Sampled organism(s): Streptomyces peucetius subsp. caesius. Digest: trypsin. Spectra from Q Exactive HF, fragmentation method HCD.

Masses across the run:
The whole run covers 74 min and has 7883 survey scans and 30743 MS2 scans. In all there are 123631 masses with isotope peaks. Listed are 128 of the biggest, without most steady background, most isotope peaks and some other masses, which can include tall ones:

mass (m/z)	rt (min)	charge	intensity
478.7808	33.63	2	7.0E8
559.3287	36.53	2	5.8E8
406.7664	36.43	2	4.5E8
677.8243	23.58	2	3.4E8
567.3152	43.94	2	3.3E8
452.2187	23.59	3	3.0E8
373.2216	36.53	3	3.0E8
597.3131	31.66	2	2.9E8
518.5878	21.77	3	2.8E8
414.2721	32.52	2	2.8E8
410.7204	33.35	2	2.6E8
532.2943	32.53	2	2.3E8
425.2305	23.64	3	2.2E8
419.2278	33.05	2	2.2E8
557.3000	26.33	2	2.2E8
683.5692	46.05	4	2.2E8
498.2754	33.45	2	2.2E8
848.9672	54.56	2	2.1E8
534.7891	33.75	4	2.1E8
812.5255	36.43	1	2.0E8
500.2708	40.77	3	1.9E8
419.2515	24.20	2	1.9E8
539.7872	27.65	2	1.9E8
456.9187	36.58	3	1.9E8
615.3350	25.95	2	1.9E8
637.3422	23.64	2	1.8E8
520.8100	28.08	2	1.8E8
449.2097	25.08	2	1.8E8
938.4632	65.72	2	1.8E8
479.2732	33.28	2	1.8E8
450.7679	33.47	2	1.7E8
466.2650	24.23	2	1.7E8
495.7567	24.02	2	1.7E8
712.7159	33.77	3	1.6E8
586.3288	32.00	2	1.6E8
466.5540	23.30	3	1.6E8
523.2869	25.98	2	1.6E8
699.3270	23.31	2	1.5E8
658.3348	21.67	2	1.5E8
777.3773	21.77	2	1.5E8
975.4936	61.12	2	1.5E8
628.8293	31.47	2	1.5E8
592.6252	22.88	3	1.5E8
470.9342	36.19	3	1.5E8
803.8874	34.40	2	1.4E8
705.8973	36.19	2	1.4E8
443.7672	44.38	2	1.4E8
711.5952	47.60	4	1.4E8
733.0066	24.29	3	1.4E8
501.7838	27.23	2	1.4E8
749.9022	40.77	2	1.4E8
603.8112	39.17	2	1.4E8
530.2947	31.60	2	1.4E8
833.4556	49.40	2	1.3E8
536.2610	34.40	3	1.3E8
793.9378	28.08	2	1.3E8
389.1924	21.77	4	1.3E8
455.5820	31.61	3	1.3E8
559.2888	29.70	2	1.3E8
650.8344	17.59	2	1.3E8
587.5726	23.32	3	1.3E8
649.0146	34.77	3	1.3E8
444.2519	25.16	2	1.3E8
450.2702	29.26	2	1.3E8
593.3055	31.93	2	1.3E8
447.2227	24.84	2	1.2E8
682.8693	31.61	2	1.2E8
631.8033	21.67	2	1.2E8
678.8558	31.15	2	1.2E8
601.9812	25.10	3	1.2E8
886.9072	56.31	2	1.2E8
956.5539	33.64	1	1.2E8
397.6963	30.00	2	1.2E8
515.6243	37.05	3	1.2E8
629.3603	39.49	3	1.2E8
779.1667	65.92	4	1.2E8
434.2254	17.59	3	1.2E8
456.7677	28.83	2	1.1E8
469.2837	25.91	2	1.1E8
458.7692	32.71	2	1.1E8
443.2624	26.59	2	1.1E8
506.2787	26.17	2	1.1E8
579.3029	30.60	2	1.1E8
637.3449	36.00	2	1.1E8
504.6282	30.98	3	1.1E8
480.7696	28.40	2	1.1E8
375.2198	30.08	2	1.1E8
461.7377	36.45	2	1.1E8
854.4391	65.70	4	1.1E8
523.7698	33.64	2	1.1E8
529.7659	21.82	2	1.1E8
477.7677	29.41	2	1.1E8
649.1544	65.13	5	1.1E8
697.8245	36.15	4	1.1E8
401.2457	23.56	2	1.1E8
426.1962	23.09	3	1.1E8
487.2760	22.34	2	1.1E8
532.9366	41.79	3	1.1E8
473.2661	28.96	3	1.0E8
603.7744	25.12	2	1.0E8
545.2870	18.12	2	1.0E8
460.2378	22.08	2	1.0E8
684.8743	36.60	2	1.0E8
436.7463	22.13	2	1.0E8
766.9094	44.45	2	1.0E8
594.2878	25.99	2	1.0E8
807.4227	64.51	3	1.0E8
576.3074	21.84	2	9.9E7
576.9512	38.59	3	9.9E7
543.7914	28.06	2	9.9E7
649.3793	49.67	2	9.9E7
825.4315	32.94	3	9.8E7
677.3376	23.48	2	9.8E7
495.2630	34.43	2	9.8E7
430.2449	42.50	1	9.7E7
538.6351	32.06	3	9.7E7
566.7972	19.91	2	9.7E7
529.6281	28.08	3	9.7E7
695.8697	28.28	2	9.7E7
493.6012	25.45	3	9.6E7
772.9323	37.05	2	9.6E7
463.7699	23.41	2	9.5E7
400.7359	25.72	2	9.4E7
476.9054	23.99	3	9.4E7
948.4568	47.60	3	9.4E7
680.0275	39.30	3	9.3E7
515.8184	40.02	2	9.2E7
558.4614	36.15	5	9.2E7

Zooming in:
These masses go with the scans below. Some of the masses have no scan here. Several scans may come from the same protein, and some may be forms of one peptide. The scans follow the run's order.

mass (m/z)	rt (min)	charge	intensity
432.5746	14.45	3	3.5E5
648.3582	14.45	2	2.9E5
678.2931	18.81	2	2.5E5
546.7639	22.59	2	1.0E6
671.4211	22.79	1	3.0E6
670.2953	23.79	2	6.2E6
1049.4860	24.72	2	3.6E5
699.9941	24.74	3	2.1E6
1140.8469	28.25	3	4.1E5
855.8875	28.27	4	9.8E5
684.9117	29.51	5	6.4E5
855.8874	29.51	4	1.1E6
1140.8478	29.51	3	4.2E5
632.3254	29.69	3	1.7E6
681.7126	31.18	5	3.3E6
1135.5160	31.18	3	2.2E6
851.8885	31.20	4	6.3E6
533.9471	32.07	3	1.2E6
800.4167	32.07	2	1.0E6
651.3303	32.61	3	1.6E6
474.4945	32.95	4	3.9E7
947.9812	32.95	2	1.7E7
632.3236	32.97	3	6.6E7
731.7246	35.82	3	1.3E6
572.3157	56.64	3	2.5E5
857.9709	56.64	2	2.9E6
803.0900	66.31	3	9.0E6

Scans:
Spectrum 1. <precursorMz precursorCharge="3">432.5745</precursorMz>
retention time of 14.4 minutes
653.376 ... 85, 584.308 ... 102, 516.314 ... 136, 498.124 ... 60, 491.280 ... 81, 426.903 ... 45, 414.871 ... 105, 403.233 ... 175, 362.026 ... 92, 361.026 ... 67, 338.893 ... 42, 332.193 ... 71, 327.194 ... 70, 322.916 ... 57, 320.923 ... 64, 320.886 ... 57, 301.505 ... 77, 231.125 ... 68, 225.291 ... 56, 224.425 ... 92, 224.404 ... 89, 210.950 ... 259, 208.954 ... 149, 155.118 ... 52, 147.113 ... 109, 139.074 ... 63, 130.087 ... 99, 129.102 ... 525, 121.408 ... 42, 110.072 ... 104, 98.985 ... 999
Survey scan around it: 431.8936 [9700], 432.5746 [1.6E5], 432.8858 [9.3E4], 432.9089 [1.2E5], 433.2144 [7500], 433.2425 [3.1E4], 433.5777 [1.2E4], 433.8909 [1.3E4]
Annotated peaks:
147.113 y1
332.193 y4
403.233 y5
516.314 y6
653.376 y7
327.194 y7^2
491.280 y10^2
584.308 y12^2
129.102 y1-H2O
130.087 y1-NH3
426.903 precursor-NH3^3
110.072 H immonium
Best candidate: KADAEKHIAGGAK [almost certain, 99%]

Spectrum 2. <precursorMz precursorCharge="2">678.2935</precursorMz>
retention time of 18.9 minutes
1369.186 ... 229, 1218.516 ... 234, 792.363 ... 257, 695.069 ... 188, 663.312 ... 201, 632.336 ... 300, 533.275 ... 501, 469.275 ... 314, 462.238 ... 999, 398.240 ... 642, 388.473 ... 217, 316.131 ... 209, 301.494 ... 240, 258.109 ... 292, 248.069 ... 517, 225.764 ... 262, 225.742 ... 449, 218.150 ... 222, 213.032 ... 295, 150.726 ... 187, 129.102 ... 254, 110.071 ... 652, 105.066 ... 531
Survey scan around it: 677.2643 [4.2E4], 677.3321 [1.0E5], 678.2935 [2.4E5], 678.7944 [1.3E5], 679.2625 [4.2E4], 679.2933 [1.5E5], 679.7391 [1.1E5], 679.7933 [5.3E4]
Annotated peaks:
218.150 y2
462.238 y4
533.275 y5
632.336 y6
792.363 y7
248.069 b2
129.102 y1-H2O
398.240 y4-CH4SO
469.275 y5-CH4SO
316.131 APM(+15.99) internal
Best candidate: SC(+57.02)TTNC(+57.02)VAPM(+15.99)AK [almost certain, 99%]

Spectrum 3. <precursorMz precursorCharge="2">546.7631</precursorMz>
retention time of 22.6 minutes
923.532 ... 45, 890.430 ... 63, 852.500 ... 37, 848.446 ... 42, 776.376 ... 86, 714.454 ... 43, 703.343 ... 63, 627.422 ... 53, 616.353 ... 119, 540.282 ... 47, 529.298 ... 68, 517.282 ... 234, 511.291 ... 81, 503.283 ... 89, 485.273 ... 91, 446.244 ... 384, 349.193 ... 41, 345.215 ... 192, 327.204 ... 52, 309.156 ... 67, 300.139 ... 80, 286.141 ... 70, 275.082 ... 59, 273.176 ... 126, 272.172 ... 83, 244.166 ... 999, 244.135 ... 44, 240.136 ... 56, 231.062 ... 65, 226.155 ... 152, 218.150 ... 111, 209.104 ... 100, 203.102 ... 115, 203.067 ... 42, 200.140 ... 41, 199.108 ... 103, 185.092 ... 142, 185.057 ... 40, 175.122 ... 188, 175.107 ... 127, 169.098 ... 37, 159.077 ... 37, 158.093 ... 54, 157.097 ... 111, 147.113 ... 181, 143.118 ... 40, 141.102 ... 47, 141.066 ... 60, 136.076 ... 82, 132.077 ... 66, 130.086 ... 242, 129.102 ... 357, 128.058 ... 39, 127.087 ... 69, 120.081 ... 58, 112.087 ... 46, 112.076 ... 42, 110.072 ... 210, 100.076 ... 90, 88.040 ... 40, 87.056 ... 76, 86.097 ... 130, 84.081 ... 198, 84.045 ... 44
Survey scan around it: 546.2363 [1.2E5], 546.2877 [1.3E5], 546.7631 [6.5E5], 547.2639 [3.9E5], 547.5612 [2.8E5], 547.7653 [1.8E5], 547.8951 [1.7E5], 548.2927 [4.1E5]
Annotated peaks:
147.113 y1
218.150 y2
349.193 y3
446.244 y4
517.282 y5
616.353 y6
776.376 y7
890.430 y8
203.102 b2
129.102 y1-H2O
130.086 y1-NH3
200.140 y2-H2O
185.092 b2-H2O
175.107 a2
300.139 APM internal
84.081 K-NH3 immonium
87.056 N immonium
Best candidate: TTNC(+57.02)VAPMAK [almost certain, 99%]

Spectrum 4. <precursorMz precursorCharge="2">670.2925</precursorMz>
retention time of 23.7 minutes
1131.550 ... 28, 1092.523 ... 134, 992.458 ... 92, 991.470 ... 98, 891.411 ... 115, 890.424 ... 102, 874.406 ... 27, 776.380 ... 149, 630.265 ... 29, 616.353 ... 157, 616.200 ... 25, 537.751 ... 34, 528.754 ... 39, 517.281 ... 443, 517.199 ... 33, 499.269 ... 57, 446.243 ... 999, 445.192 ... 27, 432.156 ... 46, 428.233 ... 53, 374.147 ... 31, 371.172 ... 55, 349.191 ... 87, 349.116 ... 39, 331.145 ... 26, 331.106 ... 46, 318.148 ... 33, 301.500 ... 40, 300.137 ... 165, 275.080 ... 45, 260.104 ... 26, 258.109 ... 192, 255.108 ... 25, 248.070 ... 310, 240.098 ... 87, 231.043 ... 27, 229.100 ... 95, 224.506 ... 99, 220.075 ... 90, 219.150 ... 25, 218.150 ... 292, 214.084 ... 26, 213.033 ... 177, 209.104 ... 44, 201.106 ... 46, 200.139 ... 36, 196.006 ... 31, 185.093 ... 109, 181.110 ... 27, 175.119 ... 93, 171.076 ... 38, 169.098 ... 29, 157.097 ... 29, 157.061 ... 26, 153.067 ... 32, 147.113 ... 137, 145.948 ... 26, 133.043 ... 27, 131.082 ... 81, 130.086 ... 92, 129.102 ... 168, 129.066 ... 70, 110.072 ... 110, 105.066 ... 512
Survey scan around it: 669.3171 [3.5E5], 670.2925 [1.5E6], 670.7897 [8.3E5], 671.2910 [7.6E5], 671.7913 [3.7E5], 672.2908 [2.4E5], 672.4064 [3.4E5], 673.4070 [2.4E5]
Against scan 2, the neutral mass is about 16.00 Da lighter. Recurring here: scan 2's b2 and y2. Shifted by that mass: that scan's y4 to 446.243, y5 to 517.281.
Annotated peaks:
147.113 y1
218.150 y2
349.191 y3
446.243 y4
517.281 y5
616.353 y6
776.380 y7
890.424 y8
991.470 y9
1092.523 y10
248.070 b2
349.116 b3
129.102 y1-H2O
130.086 y1-NH3
200.139 y2-H2O
428.233 y4-H2O
331.106 b3-H2O
432.156 b4-H2O
220.075 a2
169.098 AP internal
201.106 PM-CO internal
229.100 PM internal
260.104 C(+57.02)V internal
275.080 NC(+57.02) internal
300.137 APM internal
331.145 C(+57.02)VA internal
371.172 APMA internal
374.147 NC(+57.02)V internal
133.043 C(cam) immonium
Best candidate: SC(+57.02)TTNC(+57.02)VAPMAK [almost certain, 99%]

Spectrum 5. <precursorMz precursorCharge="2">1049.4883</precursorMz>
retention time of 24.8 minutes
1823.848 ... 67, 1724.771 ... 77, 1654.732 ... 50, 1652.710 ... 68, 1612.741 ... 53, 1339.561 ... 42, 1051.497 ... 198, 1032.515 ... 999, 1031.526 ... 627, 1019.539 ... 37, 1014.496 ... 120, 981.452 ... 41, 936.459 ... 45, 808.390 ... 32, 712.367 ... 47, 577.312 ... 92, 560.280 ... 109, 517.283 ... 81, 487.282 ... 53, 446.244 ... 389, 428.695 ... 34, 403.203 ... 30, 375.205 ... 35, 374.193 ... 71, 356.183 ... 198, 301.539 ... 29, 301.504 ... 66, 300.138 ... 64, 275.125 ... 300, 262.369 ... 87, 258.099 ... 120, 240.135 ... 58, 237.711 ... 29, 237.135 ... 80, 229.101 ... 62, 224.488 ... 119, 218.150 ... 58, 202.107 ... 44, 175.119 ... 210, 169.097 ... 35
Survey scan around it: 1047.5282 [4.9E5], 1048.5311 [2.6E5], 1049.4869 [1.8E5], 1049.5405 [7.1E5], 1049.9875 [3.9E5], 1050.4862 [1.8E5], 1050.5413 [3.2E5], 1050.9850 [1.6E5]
Relative to scan 4, this peptide measures about 758.39 Da heavier. The peaks in common include that scan's y2, y4 and y5.
Annotated peaks:
218.150 y2
446.244 y4
517.283 y5
1339.561 y12
1724.771 y16
1823.848 y17
275.125 b2
374.193 b3
487.282 b4
1652.710 b15
356.183 b3-H2O
300.138 APM internal
Best candidate: HHVISNASC(+57.02)TTNC(+57.02)VAPMAK [highly likely, 90%]

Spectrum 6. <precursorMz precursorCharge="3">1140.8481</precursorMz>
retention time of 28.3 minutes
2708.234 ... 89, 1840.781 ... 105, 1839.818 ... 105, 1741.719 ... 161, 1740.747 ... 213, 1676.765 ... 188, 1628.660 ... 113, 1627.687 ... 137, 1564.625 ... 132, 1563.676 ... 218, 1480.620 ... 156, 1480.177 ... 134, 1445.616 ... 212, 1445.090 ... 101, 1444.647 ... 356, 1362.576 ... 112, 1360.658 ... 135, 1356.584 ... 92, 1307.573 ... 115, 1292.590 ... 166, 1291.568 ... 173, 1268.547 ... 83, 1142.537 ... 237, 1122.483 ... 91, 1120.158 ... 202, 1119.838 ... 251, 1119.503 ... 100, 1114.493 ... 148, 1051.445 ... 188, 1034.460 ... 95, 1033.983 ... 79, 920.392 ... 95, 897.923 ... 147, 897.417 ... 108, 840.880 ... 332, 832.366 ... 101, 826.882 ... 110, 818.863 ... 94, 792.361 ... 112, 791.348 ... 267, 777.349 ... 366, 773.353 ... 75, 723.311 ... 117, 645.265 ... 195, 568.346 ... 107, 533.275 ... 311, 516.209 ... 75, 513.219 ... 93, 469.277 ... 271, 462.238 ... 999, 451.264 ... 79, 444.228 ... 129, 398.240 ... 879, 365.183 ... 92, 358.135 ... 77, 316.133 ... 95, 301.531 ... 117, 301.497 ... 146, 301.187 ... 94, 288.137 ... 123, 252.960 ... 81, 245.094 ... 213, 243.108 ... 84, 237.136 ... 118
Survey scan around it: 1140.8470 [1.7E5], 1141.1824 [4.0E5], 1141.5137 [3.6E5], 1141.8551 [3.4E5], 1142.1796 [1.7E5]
Compared with scan 2, this peptide measures about 2064.95 Da heavier. Shared peaks include scan 2's y4, y5 and y7.
Annotated peaks:
365.183 y3
462.238 y4
533.275 y5
792.361 y7
1268.547 y11
1627.687 y15
1740.747 y16
1839.818 y17
1114.493 y20^2
288.137 b3
645.265 b6
773.353 b7
1051.445 b9
1122.483 b10
1307.573 b12
1444.647 b13
791.348 b14^2
840.880 b15^2
897.417 b16^2
1480.177 b27^2
301.187 y3-CH4SO
398.240 y4-CH4SO
444.228 y4-H2O
469.277 y5-CH4SO
568.346 y6-CH4SO
1291.568 y12-CH4SO
1676.765 y16-CH4SO
513.219 b5-NH3
1563.676 b14-H2O
832.366 b15-NH3^2
1119.503 precursor-CH4SO^3
237.136 HV internal
243.108 NQ internal
245.094 PM(+15.99) internal
316.133 APM(+15.99) internal
358.135 NQD internal
897.923 b16^2 13C
1119.838 precursor-CH4SO^3 13C
Best candidate: MGVNQDKYDAANHHVISNASC(+57.02)TTNC(+57.02)VAPM(+15.99)AK [almost certain, 99%]

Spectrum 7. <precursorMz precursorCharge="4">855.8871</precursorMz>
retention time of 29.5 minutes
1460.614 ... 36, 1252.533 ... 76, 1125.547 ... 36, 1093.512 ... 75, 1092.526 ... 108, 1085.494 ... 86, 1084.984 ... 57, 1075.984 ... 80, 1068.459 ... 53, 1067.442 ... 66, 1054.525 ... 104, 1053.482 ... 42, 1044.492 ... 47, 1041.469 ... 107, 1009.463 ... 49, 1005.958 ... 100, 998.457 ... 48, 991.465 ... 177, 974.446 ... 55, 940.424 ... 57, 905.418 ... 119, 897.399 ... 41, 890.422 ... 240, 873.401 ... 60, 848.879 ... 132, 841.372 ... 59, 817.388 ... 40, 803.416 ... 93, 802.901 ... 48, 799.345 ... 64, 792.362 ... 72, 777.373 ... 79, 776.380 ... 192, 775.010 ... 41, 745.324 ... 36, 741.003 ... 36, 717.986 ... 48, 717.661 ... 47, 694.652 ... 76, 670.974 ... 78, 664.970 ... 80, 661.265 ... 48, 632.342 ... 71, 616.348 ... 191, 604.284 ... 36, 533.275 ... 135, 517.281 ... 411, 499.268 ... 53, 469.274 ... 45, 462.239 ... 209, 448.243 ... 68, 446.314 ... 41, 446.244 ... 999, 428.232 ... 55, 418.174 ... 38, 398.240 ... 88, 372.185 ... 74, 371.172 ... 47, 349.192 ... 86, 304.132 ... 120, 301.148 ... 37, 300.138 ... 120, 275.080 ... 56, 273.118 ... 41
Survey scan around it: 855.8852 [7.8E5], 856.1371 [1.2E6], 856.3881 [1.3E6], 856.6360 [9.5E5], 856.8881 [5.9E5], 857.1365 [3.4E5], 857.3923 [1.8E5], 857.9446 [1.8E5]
Compared with scan 4, the neutral mass is about 2080.95 Da heavier. Recurring here: scan 4's y3, y4, y5, y6, y7, y8, y9 and y10.
Annotated peaks:
349.192 y3
446.244 y4
517.281 y5
616.348 y6
776.380 y7
890.422 y8
991.465 y9
1092.526 y10
1252.533 y11
304.132 b3
418.174 b4
661.265 b6
1067.442 b9
1460.614 b13
799.345 b14^2
848.879 b15^2
905.418 b16^2
1005.958 b18^2
670.974 b18^3
1041.469 b19^2
694.652 b19^3
1084.984 b20^2
1068.459 b29^3
428.232 y4-H2O
873.401 y8-NH3
974.446 y9-NH3
940.424 b17-NH3^2
1075.984 b20-H2O^2
273.118 SNA internal
275.080 NC(+57.02) internal
300.138 APM internal
371.172 APMA internal
372.185 QDK internal
1085.494 b20^2 13C
Best candidate: M(+15.99)GVNQDKYDAANHHVISNASC(+57.02)TTNC(+57.02)VAPMAK [almost certain, 99%]

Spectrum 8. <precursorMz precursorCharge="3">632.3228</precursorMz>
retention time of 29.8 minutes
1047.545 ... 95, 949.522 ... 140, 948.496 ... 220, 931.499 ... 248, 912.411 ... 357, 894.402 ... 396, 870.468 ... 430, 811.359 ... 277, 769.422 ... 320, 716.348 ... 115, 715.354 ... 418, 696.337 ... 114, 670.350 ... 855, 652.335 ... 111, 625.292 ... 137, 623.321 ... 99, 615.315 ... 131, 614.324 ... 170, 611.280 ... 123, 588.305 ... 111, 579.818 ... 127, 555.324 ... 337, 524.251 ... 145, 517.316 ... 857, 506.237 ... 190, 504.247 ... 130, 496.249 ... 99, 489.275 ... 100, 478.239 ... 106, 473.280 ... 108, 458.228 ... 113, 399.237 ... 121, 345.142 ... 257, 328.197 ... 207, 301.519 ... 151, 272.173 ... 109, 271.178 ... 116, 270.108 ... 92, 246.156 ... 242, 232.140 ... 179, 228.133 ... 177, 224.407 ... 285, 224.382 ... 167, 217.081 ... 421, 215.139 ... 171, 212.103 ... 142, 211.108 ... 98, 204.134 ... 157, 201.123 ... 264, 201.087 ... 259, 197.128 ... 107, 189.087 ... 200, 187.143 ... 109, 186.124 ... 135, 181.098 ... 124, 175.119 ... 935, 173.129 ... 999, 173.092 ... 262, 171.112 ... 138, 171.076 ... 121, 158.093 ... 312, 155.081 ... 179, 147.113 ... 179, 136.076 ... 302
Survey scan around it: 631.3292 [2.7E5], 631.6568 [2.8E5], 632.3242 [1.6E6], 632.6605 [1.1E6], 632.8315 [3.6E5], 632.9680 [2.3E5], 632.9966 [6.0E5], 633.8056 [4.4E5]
Annotated peaks:
147.113 y1
555.324 y5
670.350 y6
769.422 y7
870.468 y8
201.087 b2
524.251 b5
625.292 b6
696.337 b7
811.359 b8
912.411 b9
652.335 y6-H2O
506.237 b5-H2O
894.402 b9-H2O
504.247 b10-H2O^2
173.092 a2
496.249 a5
Best candidate: AEVSHTADTITVDGHTIK [almost certain, 99%]

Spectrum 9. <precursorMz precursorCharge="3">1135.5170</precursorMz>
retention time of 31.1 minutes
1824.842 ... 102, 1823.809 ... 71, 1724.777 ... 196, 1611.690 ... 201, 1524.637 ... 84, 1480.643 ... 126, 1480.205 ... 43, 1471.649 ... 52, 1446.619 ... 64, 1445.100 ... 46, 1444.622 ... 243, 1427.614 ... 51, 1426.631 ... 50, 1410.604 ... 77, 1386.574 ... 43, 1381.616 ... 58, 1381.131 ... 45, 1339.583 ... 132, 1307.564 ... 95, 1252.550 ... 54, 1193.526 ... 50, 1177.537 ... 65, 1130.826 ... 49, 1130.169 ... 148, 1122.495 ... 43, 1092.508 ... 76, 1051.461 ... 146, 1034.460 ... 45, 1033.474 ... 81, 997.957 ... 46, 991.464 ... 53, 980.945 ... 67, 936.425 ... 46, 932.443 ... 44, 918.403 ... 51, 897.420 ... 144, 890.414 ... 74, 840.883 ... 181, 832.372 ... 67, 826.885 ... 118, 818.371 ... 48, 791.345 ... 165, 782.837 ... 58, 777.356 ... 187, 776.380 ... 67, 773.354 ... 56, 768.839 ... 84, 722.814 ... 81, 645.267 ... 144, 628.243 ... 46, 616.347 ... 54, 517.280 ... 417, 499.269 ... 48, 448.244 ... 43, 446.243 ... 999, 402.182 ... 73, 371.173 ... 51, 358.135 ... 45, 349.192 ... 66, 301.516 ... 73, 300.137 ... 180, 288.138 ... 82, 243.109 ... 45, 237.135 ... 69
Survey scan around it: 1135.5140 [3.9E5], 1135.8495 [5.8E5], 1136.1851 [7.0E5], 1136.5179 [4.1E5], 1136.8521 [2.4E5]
Relative to scan 7, the neutral mass is about 15.99 Da lighter. Recurring here: scan 7's y4, y5, y6, y7, y8, y9, y10 and y11. Shifted by that mass: scan 7's b3 to 288.138, b4 to 402.182, b6 to 645.267, b9 to 1051.461, b13 to 1444.622.
Annotated peaks:
349.192 y3
446.243 y4
517.280 y5
616.347 y6
776.380 y7
890.414 y8
991.464 y9
1092.508 y10
1252.550 y11
1339.583 y12
1410.604 y13
1524.637 y14
1611.690 y15
1724.777 y16
1823.809 y17
980.945 y18^2
1177.537 y22^2
288.138 b3
402.182 b4
645.267 b6
773.354 b7
936.425 b8
1051.461 b9
1122.495 b10
1193.526 b11
1307.564 b12
1444.622 b13
722.814 b13^2
791.345 b14^2
840.883 b15^2
897.420 b16^2
997.957 b18^2
1033.474 b19^2
628.243 b6-NH3
918.403 b8-H2O
1426.631 b13-H2O
1427.614 b13-NH3
782.837 b14-NH3^2
832.372 b15-NH3^2
932.443 b17-NH3^2
1386.574 b25-NH3^2
1471.649 b27-NH3^2
237.135 HV internal
243.109 NQ internal
300.137 APM internal
358.135 NQD internal
371.173 APMA internal
Best candidate: MGVNQDKYDAANHHVISNASC(+57.02)TTNC(+57.02)VAPMAK [almost certain, 99%]

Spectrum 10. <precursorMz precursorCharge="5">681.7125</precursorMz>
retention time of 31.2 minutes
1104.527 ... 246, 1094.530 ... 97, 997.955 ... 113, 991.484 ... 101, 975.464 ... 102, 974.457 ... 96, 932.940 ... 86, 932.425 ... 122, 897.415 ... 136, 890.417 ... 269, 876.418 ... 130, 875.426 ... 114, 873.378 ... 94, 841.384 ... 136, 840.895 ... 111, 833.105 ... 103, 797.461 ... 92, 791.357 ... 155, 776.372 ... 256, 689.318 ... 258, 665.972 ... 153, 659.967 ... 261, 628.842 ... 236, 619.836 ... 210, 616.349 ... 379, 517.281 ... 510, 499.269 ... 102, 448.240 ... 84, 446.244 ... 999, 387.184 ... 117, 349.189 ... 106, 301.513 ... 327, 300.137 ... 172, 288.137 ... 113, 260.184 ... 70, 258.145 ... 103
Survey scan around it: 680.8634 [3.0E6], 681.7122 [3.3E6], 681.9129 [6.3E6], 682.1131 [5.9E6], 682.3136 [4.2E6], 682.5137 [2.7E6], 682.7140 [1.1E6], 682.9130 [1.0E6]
Same neutral mass as scan 9, in a different charge state and at about the same time. The peaks in common include scan 9's b18^2, y3, y4, y5, y6, y7, y8 and y9.
Annotated peaks:
349.189 y3
446.244 y4
517.281 y5
616.349 y6
776.372 y7
890.417 y8
991.484 y9
288.137 b3
387.184 b7^2
791.357 b14^2
840.895 b15^2
897.415 b16^2
997.955 b18^2
689.318 b19^3
974.457 y9-NH3
932.425 b17-NH3^2
300.137 APM internal
975.464 y9-NH3 13C
Best candidate: MGVNQDKYDAANHHVISNASC(+57.02)TTNC(+57.02)VAPMAK [highly likely, 90%]

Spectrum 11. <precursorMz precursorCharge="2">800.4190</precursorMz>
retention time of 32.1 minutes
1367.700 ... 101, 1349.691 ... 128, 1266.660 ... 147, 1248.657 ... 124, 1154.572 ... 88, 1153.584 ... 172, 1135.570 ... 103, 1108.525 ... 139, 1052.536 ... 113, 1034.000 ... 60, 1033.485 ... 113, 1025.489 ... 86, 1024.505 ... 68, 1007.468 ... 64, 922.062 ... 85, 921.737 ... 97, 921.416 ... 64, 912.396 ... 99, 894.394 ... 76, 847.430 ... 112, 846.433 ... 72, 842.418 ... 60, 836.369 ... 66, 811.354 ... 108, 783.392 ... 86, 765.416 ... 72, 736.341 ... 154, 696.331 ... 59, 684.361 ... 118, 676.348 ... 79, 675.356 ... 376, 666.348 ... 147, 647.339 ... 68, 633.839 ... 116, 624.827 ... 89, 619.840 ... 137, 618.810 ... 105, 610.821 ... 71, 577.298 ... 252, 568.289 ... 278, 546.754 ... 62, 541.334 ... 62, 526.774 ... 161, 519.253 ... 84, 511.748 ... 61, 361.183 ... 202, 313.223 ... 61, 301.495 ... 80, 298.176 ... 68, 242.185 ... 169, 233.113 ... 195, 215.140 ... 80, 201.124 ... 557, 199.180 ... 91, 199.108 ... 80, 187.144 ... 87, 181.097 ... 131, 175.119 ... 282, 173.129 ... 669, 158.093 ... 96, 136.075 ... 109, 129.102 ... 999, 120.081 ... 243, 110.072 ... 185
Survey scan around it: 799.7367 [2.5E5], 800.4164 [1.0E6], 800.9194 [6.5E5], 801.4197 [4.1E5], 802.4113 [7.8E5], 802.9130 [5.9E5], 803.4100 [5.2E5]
Annotated peaks:
233.113 y2
242.185 b2
313.223 b3
541.334 b5
765.416 b7
1052.536 b10
526.774 b10^2
1153.584 b11
577.298 b11^2
1266.660 b12
633.839 b12^2
1367.700 b13
684.361 b13^2
1135.570 b11-H2O
568.289 b11-H2O^2
1248.657 b12-H2O
624.827 b12-H2O^2
1349.691 b13-H2O
675.356 b13-H2O^2
110.072 H immonium
Best candidate: LKAEVSHTADTITVD [almost certain, 98%]

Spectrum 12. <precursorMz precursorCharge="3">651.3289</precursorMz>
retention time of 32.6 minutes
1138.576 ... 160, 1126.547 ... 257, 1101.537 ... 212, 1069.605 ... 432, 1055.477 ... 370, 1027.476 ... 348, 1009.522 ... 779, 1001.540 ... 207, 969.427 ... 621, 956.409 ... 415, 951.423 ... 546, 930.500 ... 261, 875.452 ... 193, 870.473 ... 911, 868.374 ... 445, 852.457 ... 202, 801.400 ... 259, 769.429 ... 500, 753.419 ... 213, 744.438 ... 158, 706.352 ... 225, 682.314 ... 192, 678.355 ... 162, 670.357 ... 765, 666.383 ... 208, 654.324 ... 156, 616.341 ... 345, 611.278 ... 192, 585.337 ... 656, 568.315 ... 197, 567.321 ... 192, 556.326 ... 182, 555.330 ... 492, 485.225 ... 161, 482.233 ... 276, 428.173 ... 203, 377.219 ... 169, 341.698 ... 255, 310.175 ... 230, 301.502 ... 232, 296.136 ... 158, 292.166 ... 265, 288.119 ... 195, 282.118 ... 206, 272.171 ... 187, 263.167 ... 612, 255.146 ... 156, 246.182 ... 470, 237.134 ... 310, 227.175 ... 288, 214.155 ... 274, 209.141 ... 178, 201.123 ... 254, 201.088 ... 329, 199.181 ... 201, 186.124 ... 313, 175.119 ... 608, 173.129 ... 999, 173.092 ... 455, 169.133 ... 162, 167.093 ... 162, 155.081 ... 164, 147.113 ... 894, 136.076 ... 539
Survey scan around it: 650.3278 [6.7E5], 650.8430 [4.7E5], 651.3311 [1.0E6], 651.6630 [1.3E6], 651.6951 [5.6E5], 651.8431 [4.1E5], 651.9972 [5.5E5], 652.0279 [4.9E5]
Annotated peaks:
147.113 y1
555.330 y5
670.357 y6
769.429 y7
870.473 y8
201.088 b2
682.314 b6
868.374 b8
969.427 b9
485.225 b9^2
852.457 y8-H2O
951.423 b9-H2O
173.092 a2
654.324 a6
288.119 TAD internal
296.136 GHT internal
Best candidate: AEVSH(+57.02)TADTITVDGHTIK [less likely, 25%]

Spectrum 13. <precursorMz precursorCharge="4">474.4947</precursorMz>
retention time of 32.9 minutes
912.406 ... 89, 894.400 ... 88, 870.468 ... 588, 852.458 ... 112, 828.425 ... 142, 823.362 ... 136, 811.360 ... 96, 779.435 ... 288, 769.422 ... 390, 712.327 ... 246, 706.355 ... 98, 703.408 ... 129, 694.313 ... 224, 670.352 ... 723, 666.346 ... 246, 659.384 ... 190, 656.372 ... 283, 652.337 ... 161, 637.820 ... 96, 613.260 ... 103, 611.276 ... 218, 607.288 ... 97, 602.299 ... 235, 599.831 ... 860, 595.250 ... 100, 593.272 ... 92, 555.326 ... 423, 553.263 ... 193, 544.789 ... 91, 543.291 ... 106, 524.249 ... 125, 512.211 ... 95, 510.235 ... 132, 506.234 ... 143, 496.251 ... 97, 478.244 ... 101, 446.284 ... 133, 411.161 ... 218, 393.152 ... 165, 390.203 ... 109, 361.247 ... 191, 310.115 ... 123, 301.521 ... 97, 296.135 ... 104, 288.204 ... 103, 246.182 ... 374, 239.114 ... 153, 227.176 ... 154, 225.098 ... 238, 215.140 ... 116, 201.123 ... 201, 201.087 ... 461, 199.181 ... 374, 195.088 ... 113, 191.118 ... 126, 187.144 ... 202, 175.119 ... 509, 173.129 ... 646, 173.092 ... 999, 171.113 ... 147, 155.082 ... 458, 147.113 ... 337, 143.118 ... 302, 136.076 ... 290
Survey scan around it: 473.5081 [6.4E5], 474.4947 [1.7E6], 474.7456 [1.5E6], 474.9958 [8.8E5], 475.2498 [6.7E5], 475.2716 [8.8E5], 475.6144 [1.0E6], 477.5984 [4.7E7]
Same neutral mass as scan 8, in a different charge state, but 3 min later. Recurring here: that scan's b5, b8, b9, y1, y5, y6, y7 and y8.
Annotated peaks:
147.113 y1
361.247 y3
555.326 y5
670.352 y6
769.422 y7
870.468 y8
201.087 b2
524.249 b5
811.360 b8
912.406 b9
652.337 y6-H2O
852.458 y8-H2O
506.234 b5-H2O
607.288 b6-H2O
894.400 b9-H2O
173.092 a2
496.251 a5
296.135 GHT internal
310.115 DGH internal
411.161 DGHT internal
Best candidate: AEVSHTADTITVDGHTIK [almost certain, 99%]

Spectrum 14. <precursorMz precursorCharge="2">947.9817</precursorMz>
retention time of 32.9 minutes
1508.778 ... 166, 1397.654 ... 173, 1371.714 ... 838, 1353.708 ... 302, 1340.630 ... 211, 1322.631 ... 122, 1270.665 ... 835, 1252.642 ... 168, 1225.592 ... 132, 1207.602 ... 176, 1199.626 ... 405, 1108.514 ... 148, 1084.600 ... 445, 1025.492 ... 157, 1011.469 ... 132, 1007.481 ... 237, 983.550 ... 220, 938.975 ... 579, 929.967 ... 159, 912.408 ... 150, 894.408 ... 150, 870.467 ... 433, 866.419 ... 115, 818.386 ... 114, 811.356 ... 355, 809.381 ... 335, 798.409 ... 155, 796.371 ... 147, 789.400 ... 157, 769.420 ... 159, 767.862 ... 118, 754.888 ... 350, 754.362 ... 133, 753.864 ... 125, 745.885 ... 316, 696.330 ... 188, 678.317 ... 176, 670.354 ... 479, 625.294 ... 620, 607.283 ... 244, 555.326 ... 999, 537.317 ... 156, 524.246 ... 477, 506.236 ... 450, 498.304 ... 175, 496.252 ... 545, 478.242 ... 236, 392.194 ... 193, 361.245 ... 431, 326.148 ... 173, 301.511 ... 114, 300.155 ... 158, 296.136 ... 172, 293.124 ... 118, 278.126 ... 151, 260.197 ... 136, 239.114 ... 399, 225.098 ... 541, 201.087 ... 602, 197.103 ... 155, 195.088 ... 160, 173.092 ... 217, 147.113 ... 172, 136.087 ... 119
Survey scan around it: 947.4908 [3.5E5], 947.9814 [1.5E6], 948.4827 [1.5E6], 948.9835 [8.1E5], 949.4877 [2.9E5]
The same neutral mass as scan 13, in a different charge state and at about the same time. The peaks in common include scan 13's b8, b9, y1, y3, y5, y6, y7 and y8.
Annotated peaks:
147.113 y1
260.197 y2
361.245 y3
498.304 y4
555.326 y5
670.354 y6
769.420 y7
870.467 y8
983.550 y9
1084.600 y10
1199.626 y11
1270.665 y12
1371.714 y13
1508.778 y14
754.888 y14^2
798.409 y15^2
201.087 b2
300.155 b3
524.246 b5
625.294 b6
696.330 b7
811.356 b8
912.408 b9
1025.492 b10
1340.630 b13
1397.654 b14
767.862 b15^2
818.386 b16^2
537.317 y5-H2O
1252.642 y12-H2O
1353.708 y13-H2O
745.885 y14-H2O^2
789.400 y15-H2O^2
506.236 b5-H2O
607.283 b6-H2O
678.317 b7-H2O
1007.481 b10-H2O
1207.602 b12-H2O
1322.631 b13-H2O
809.381 b16-H2O^2
173.092 a2
496.252 a5
938.975 precursor-H2O^2
195.088 GH internal
197.103 SH-CO internal
225.098 SH internal
239.114 HT internal
278.126 GHT-H2O internal
296.136 GHT internal
326.148 SHT internal
Best candidate: AEVSHTADTITVDGHTIK [almost certain, 99%]

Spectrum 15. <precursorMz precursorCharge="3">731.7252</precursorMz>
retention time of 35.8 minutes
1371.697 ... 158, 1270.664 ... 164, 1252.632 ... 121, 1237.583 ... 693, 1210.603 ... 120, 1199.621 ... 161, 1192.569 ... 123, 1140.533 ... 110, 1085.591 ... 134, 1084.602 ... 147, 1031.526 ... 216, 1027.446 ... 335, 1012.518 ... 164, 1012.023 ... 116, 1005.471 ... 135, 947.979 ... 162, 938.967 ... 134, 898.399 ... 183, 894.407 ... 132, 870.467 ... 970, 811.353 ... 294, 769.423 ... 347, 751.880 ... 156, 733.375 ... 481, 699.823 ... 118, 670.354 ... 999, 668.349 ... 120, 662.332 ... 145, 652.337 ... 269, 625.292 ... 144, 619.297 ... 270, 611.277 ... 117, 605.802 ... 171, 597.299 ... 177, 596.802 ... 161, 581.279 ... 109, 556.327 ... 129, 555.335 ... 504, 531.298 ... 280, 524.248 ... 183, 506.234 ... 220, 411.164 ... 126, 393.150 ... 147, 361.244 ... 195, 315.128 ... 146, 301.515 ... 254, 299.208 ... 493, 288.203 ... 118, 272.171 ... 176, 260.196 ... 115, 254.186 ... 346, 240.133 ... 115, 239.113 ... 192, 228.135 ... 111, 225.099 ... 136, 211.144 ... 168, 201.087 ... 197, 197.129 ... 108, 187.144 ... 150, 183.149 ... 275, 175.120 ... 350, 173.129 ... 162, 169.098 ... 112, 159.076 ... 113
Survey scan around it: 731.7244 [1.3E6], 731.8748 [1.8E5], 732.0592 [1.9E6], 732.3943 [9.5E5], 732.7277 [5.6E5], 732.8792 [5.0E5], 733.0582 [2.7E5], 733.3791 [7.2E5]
Relative to scan 13, this peptide measures about 298.20 Da heavier. Recurring here: that scan's y3, y6, y7 and y8. Moved by the same mass: scan 13's b9 to 1210.603 (b11 here).
Annotated peaks:
260.196 y2
361.244 y3
670.354 y6
769.423 y7
870.467 y8
1084.602 y10
1199.621 y11
1270.664 y12
1371.697 y13
947.979 y18^2
1012.023 y19^2
299.208 b2
1210.603 b11
605.802 b11^2
652.337 y6-H2O
1252.632 y12-H2O
938.967 y18-H2O^2
668.349 b6-NH3
596.802 b11-H2O^2
597.299 b11-NH3^2
201.087 AE internal
225.099 SH internal
239.113 HT internal
411.164 DGHT internal
1012.518 y19^2 13C
Best candidate: (+57.02)-LKAEVSHTADTITVDGHTIK [more likely than not, 75%] or LK(+57.02)AEVSHTADTITVDGHTIK [less likely, 10%]

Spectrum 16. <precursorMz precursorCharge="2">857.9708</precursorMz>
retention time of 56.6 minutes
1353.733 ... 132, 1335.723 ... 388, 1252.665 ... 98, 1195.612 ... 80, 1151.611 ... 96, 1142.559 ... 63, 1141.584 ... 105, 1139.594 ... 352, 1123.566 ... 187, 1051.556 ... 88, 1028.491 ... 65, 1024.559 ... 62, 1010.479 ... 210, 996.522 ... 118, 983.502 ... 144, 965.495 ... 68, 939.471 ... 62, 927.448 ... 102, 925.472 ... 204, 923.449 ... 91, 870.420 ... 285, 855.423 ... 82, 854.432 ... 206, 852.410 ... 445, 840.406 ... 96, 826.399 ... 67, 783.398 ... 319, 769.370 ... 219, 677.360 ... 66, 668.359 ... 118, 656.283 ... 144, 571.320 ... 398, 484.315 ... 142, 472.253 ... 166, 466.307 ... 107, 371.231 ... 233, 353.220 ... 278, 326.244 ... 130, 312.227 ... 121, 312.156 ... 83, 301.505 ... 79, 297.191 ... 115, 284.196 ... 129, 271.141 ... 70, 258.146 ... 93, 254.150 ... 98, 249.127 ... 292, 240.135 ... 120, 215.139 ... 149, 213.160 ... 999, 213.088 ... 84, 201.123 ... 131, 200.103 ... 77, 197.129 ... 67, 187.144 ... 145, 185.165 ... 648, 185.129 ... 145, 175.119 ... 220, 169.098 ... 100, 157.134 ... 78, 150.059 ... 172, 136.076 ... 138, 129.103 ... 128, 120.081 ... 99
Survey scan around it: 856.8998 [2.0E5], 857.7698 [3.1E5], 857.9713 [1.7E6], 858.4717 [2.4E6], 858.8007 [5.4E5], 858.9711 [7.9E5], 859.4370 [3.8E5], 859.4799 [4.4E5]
Annotated peaks:
150.059 y1
249.127 y2
213.160 b2
326.244 b3
484.315 b5
1024.559 b10
1139.594 b11
1252.665 b12
1353.733 b13
677.360 b13^2
466.307 b5-H2O
1335.723 b13-H2O
668.359 b13-H2O^2
185.165 a2
240.135 APA internal
297.191 PAK internal
Best candidate: VLISAPAKDEDITIVM [almost certain, 99%]

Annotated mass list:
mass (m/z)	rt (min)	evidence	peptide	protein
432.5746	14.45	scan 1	KADAEKHIAGGAK	gap
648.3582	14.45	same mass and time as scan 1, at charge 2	KADAEKHIAGGAK	gap
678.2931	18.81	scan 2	SC(+57.02)TTNC(+57.02)VAPM(+15.99)AK	gap
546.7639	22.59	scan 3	TTNC(+57.02)VAPMAK	gap
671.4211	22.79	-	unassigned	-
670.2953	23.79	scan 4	SC(+57.02)TTNC(+57.02)VAPMAK	gap
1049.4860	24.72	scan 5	HHVISNASC(+57.02)TTNC(+57.02)VAPMAK	gap
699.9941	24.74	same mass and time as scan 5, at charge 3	HHVISNASC(+57.02)TTNC(+57.02)VAPMAK	gap
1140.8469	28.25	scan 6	MGVNQDKYDAANHHVISNASC(+57.02)TTNC(+57.02)VAPM(+15.99)AK	gap
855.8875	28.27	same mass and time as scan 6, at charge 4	MGVNQDKYDAANHHVISNASC(+57.02)TTNC(+57.02)VAPM(+15.99)AK	gap
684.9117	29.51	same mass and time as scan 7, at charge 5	M(+15.99)GVNQDKYDAANHHVISNASC(+57.02)TTNC(+57.02)VAPMAK	gap
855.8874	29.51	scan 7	M(+15.99)GVNQDKYDAANHHVISNASC(+57.02)TTNC(+57.02)VAPMAK	gap
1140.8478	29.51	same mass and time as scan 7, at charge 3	M(+15.99)GVNQDKYDAANHHVISNASC(+57.02)TTNC(+57.02)VAPMAK	gap
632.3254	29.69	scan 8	AEVSHTADTITVDGHTIK	gap
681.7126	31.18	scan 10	MGVNQDKYDAANHHVISNASC(+57.02)TTNC(+57.02)VAPMAK	gap
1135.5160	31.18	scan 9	MGVNQDKYDAANHHVISNASC(+57.02)TTNC(+57.02)VAPMAK	gap
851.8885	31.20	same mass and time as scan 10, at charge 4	MGVNQDKYDAANHHVISNASC(+57.02)TTNC(+57.02)VAPMAK	gap
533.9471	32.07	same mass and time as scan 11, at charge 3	LKAEVSHTADTITVD	gap
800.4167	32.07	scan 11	LKAEVSHTADTITVD	gap
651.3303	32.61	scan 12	AEVSH(+57.02)TADTITVDGHTIK (only a guess)	gap, if the peptide is right
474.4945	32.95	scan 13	AEVSHTADTITVDGHTIK	gap
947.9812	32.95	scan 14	AEVSHTADTITVDGHTIK	gap
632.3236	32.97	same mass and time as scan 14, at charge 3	AEVSHTADTITVDGHTIK	gap
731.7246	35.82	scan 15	(+57.02)-LKAEVSHTADTITVDGHTIK (site uncertain)	gap
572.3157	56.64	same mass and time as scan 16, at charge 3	VLISAPAKDEDITIVM	gap
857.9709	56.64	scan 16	VLISAPAKDEDITIVM	gap
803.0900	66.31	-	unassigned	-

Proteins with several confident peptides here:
- Scans 1, 2, 3, 4, 5, 6, 7, 8, 9, 10, 11, 13, 14, 15 and 16: 9 peptides of Type I glyceraldehyde-3-phosphate dehydrogenase (gap, A0ABY6I3E6). These scans cover residues 55-74, 104-116 and 118-163 of its 336 residues. Scan 12 may belong here too.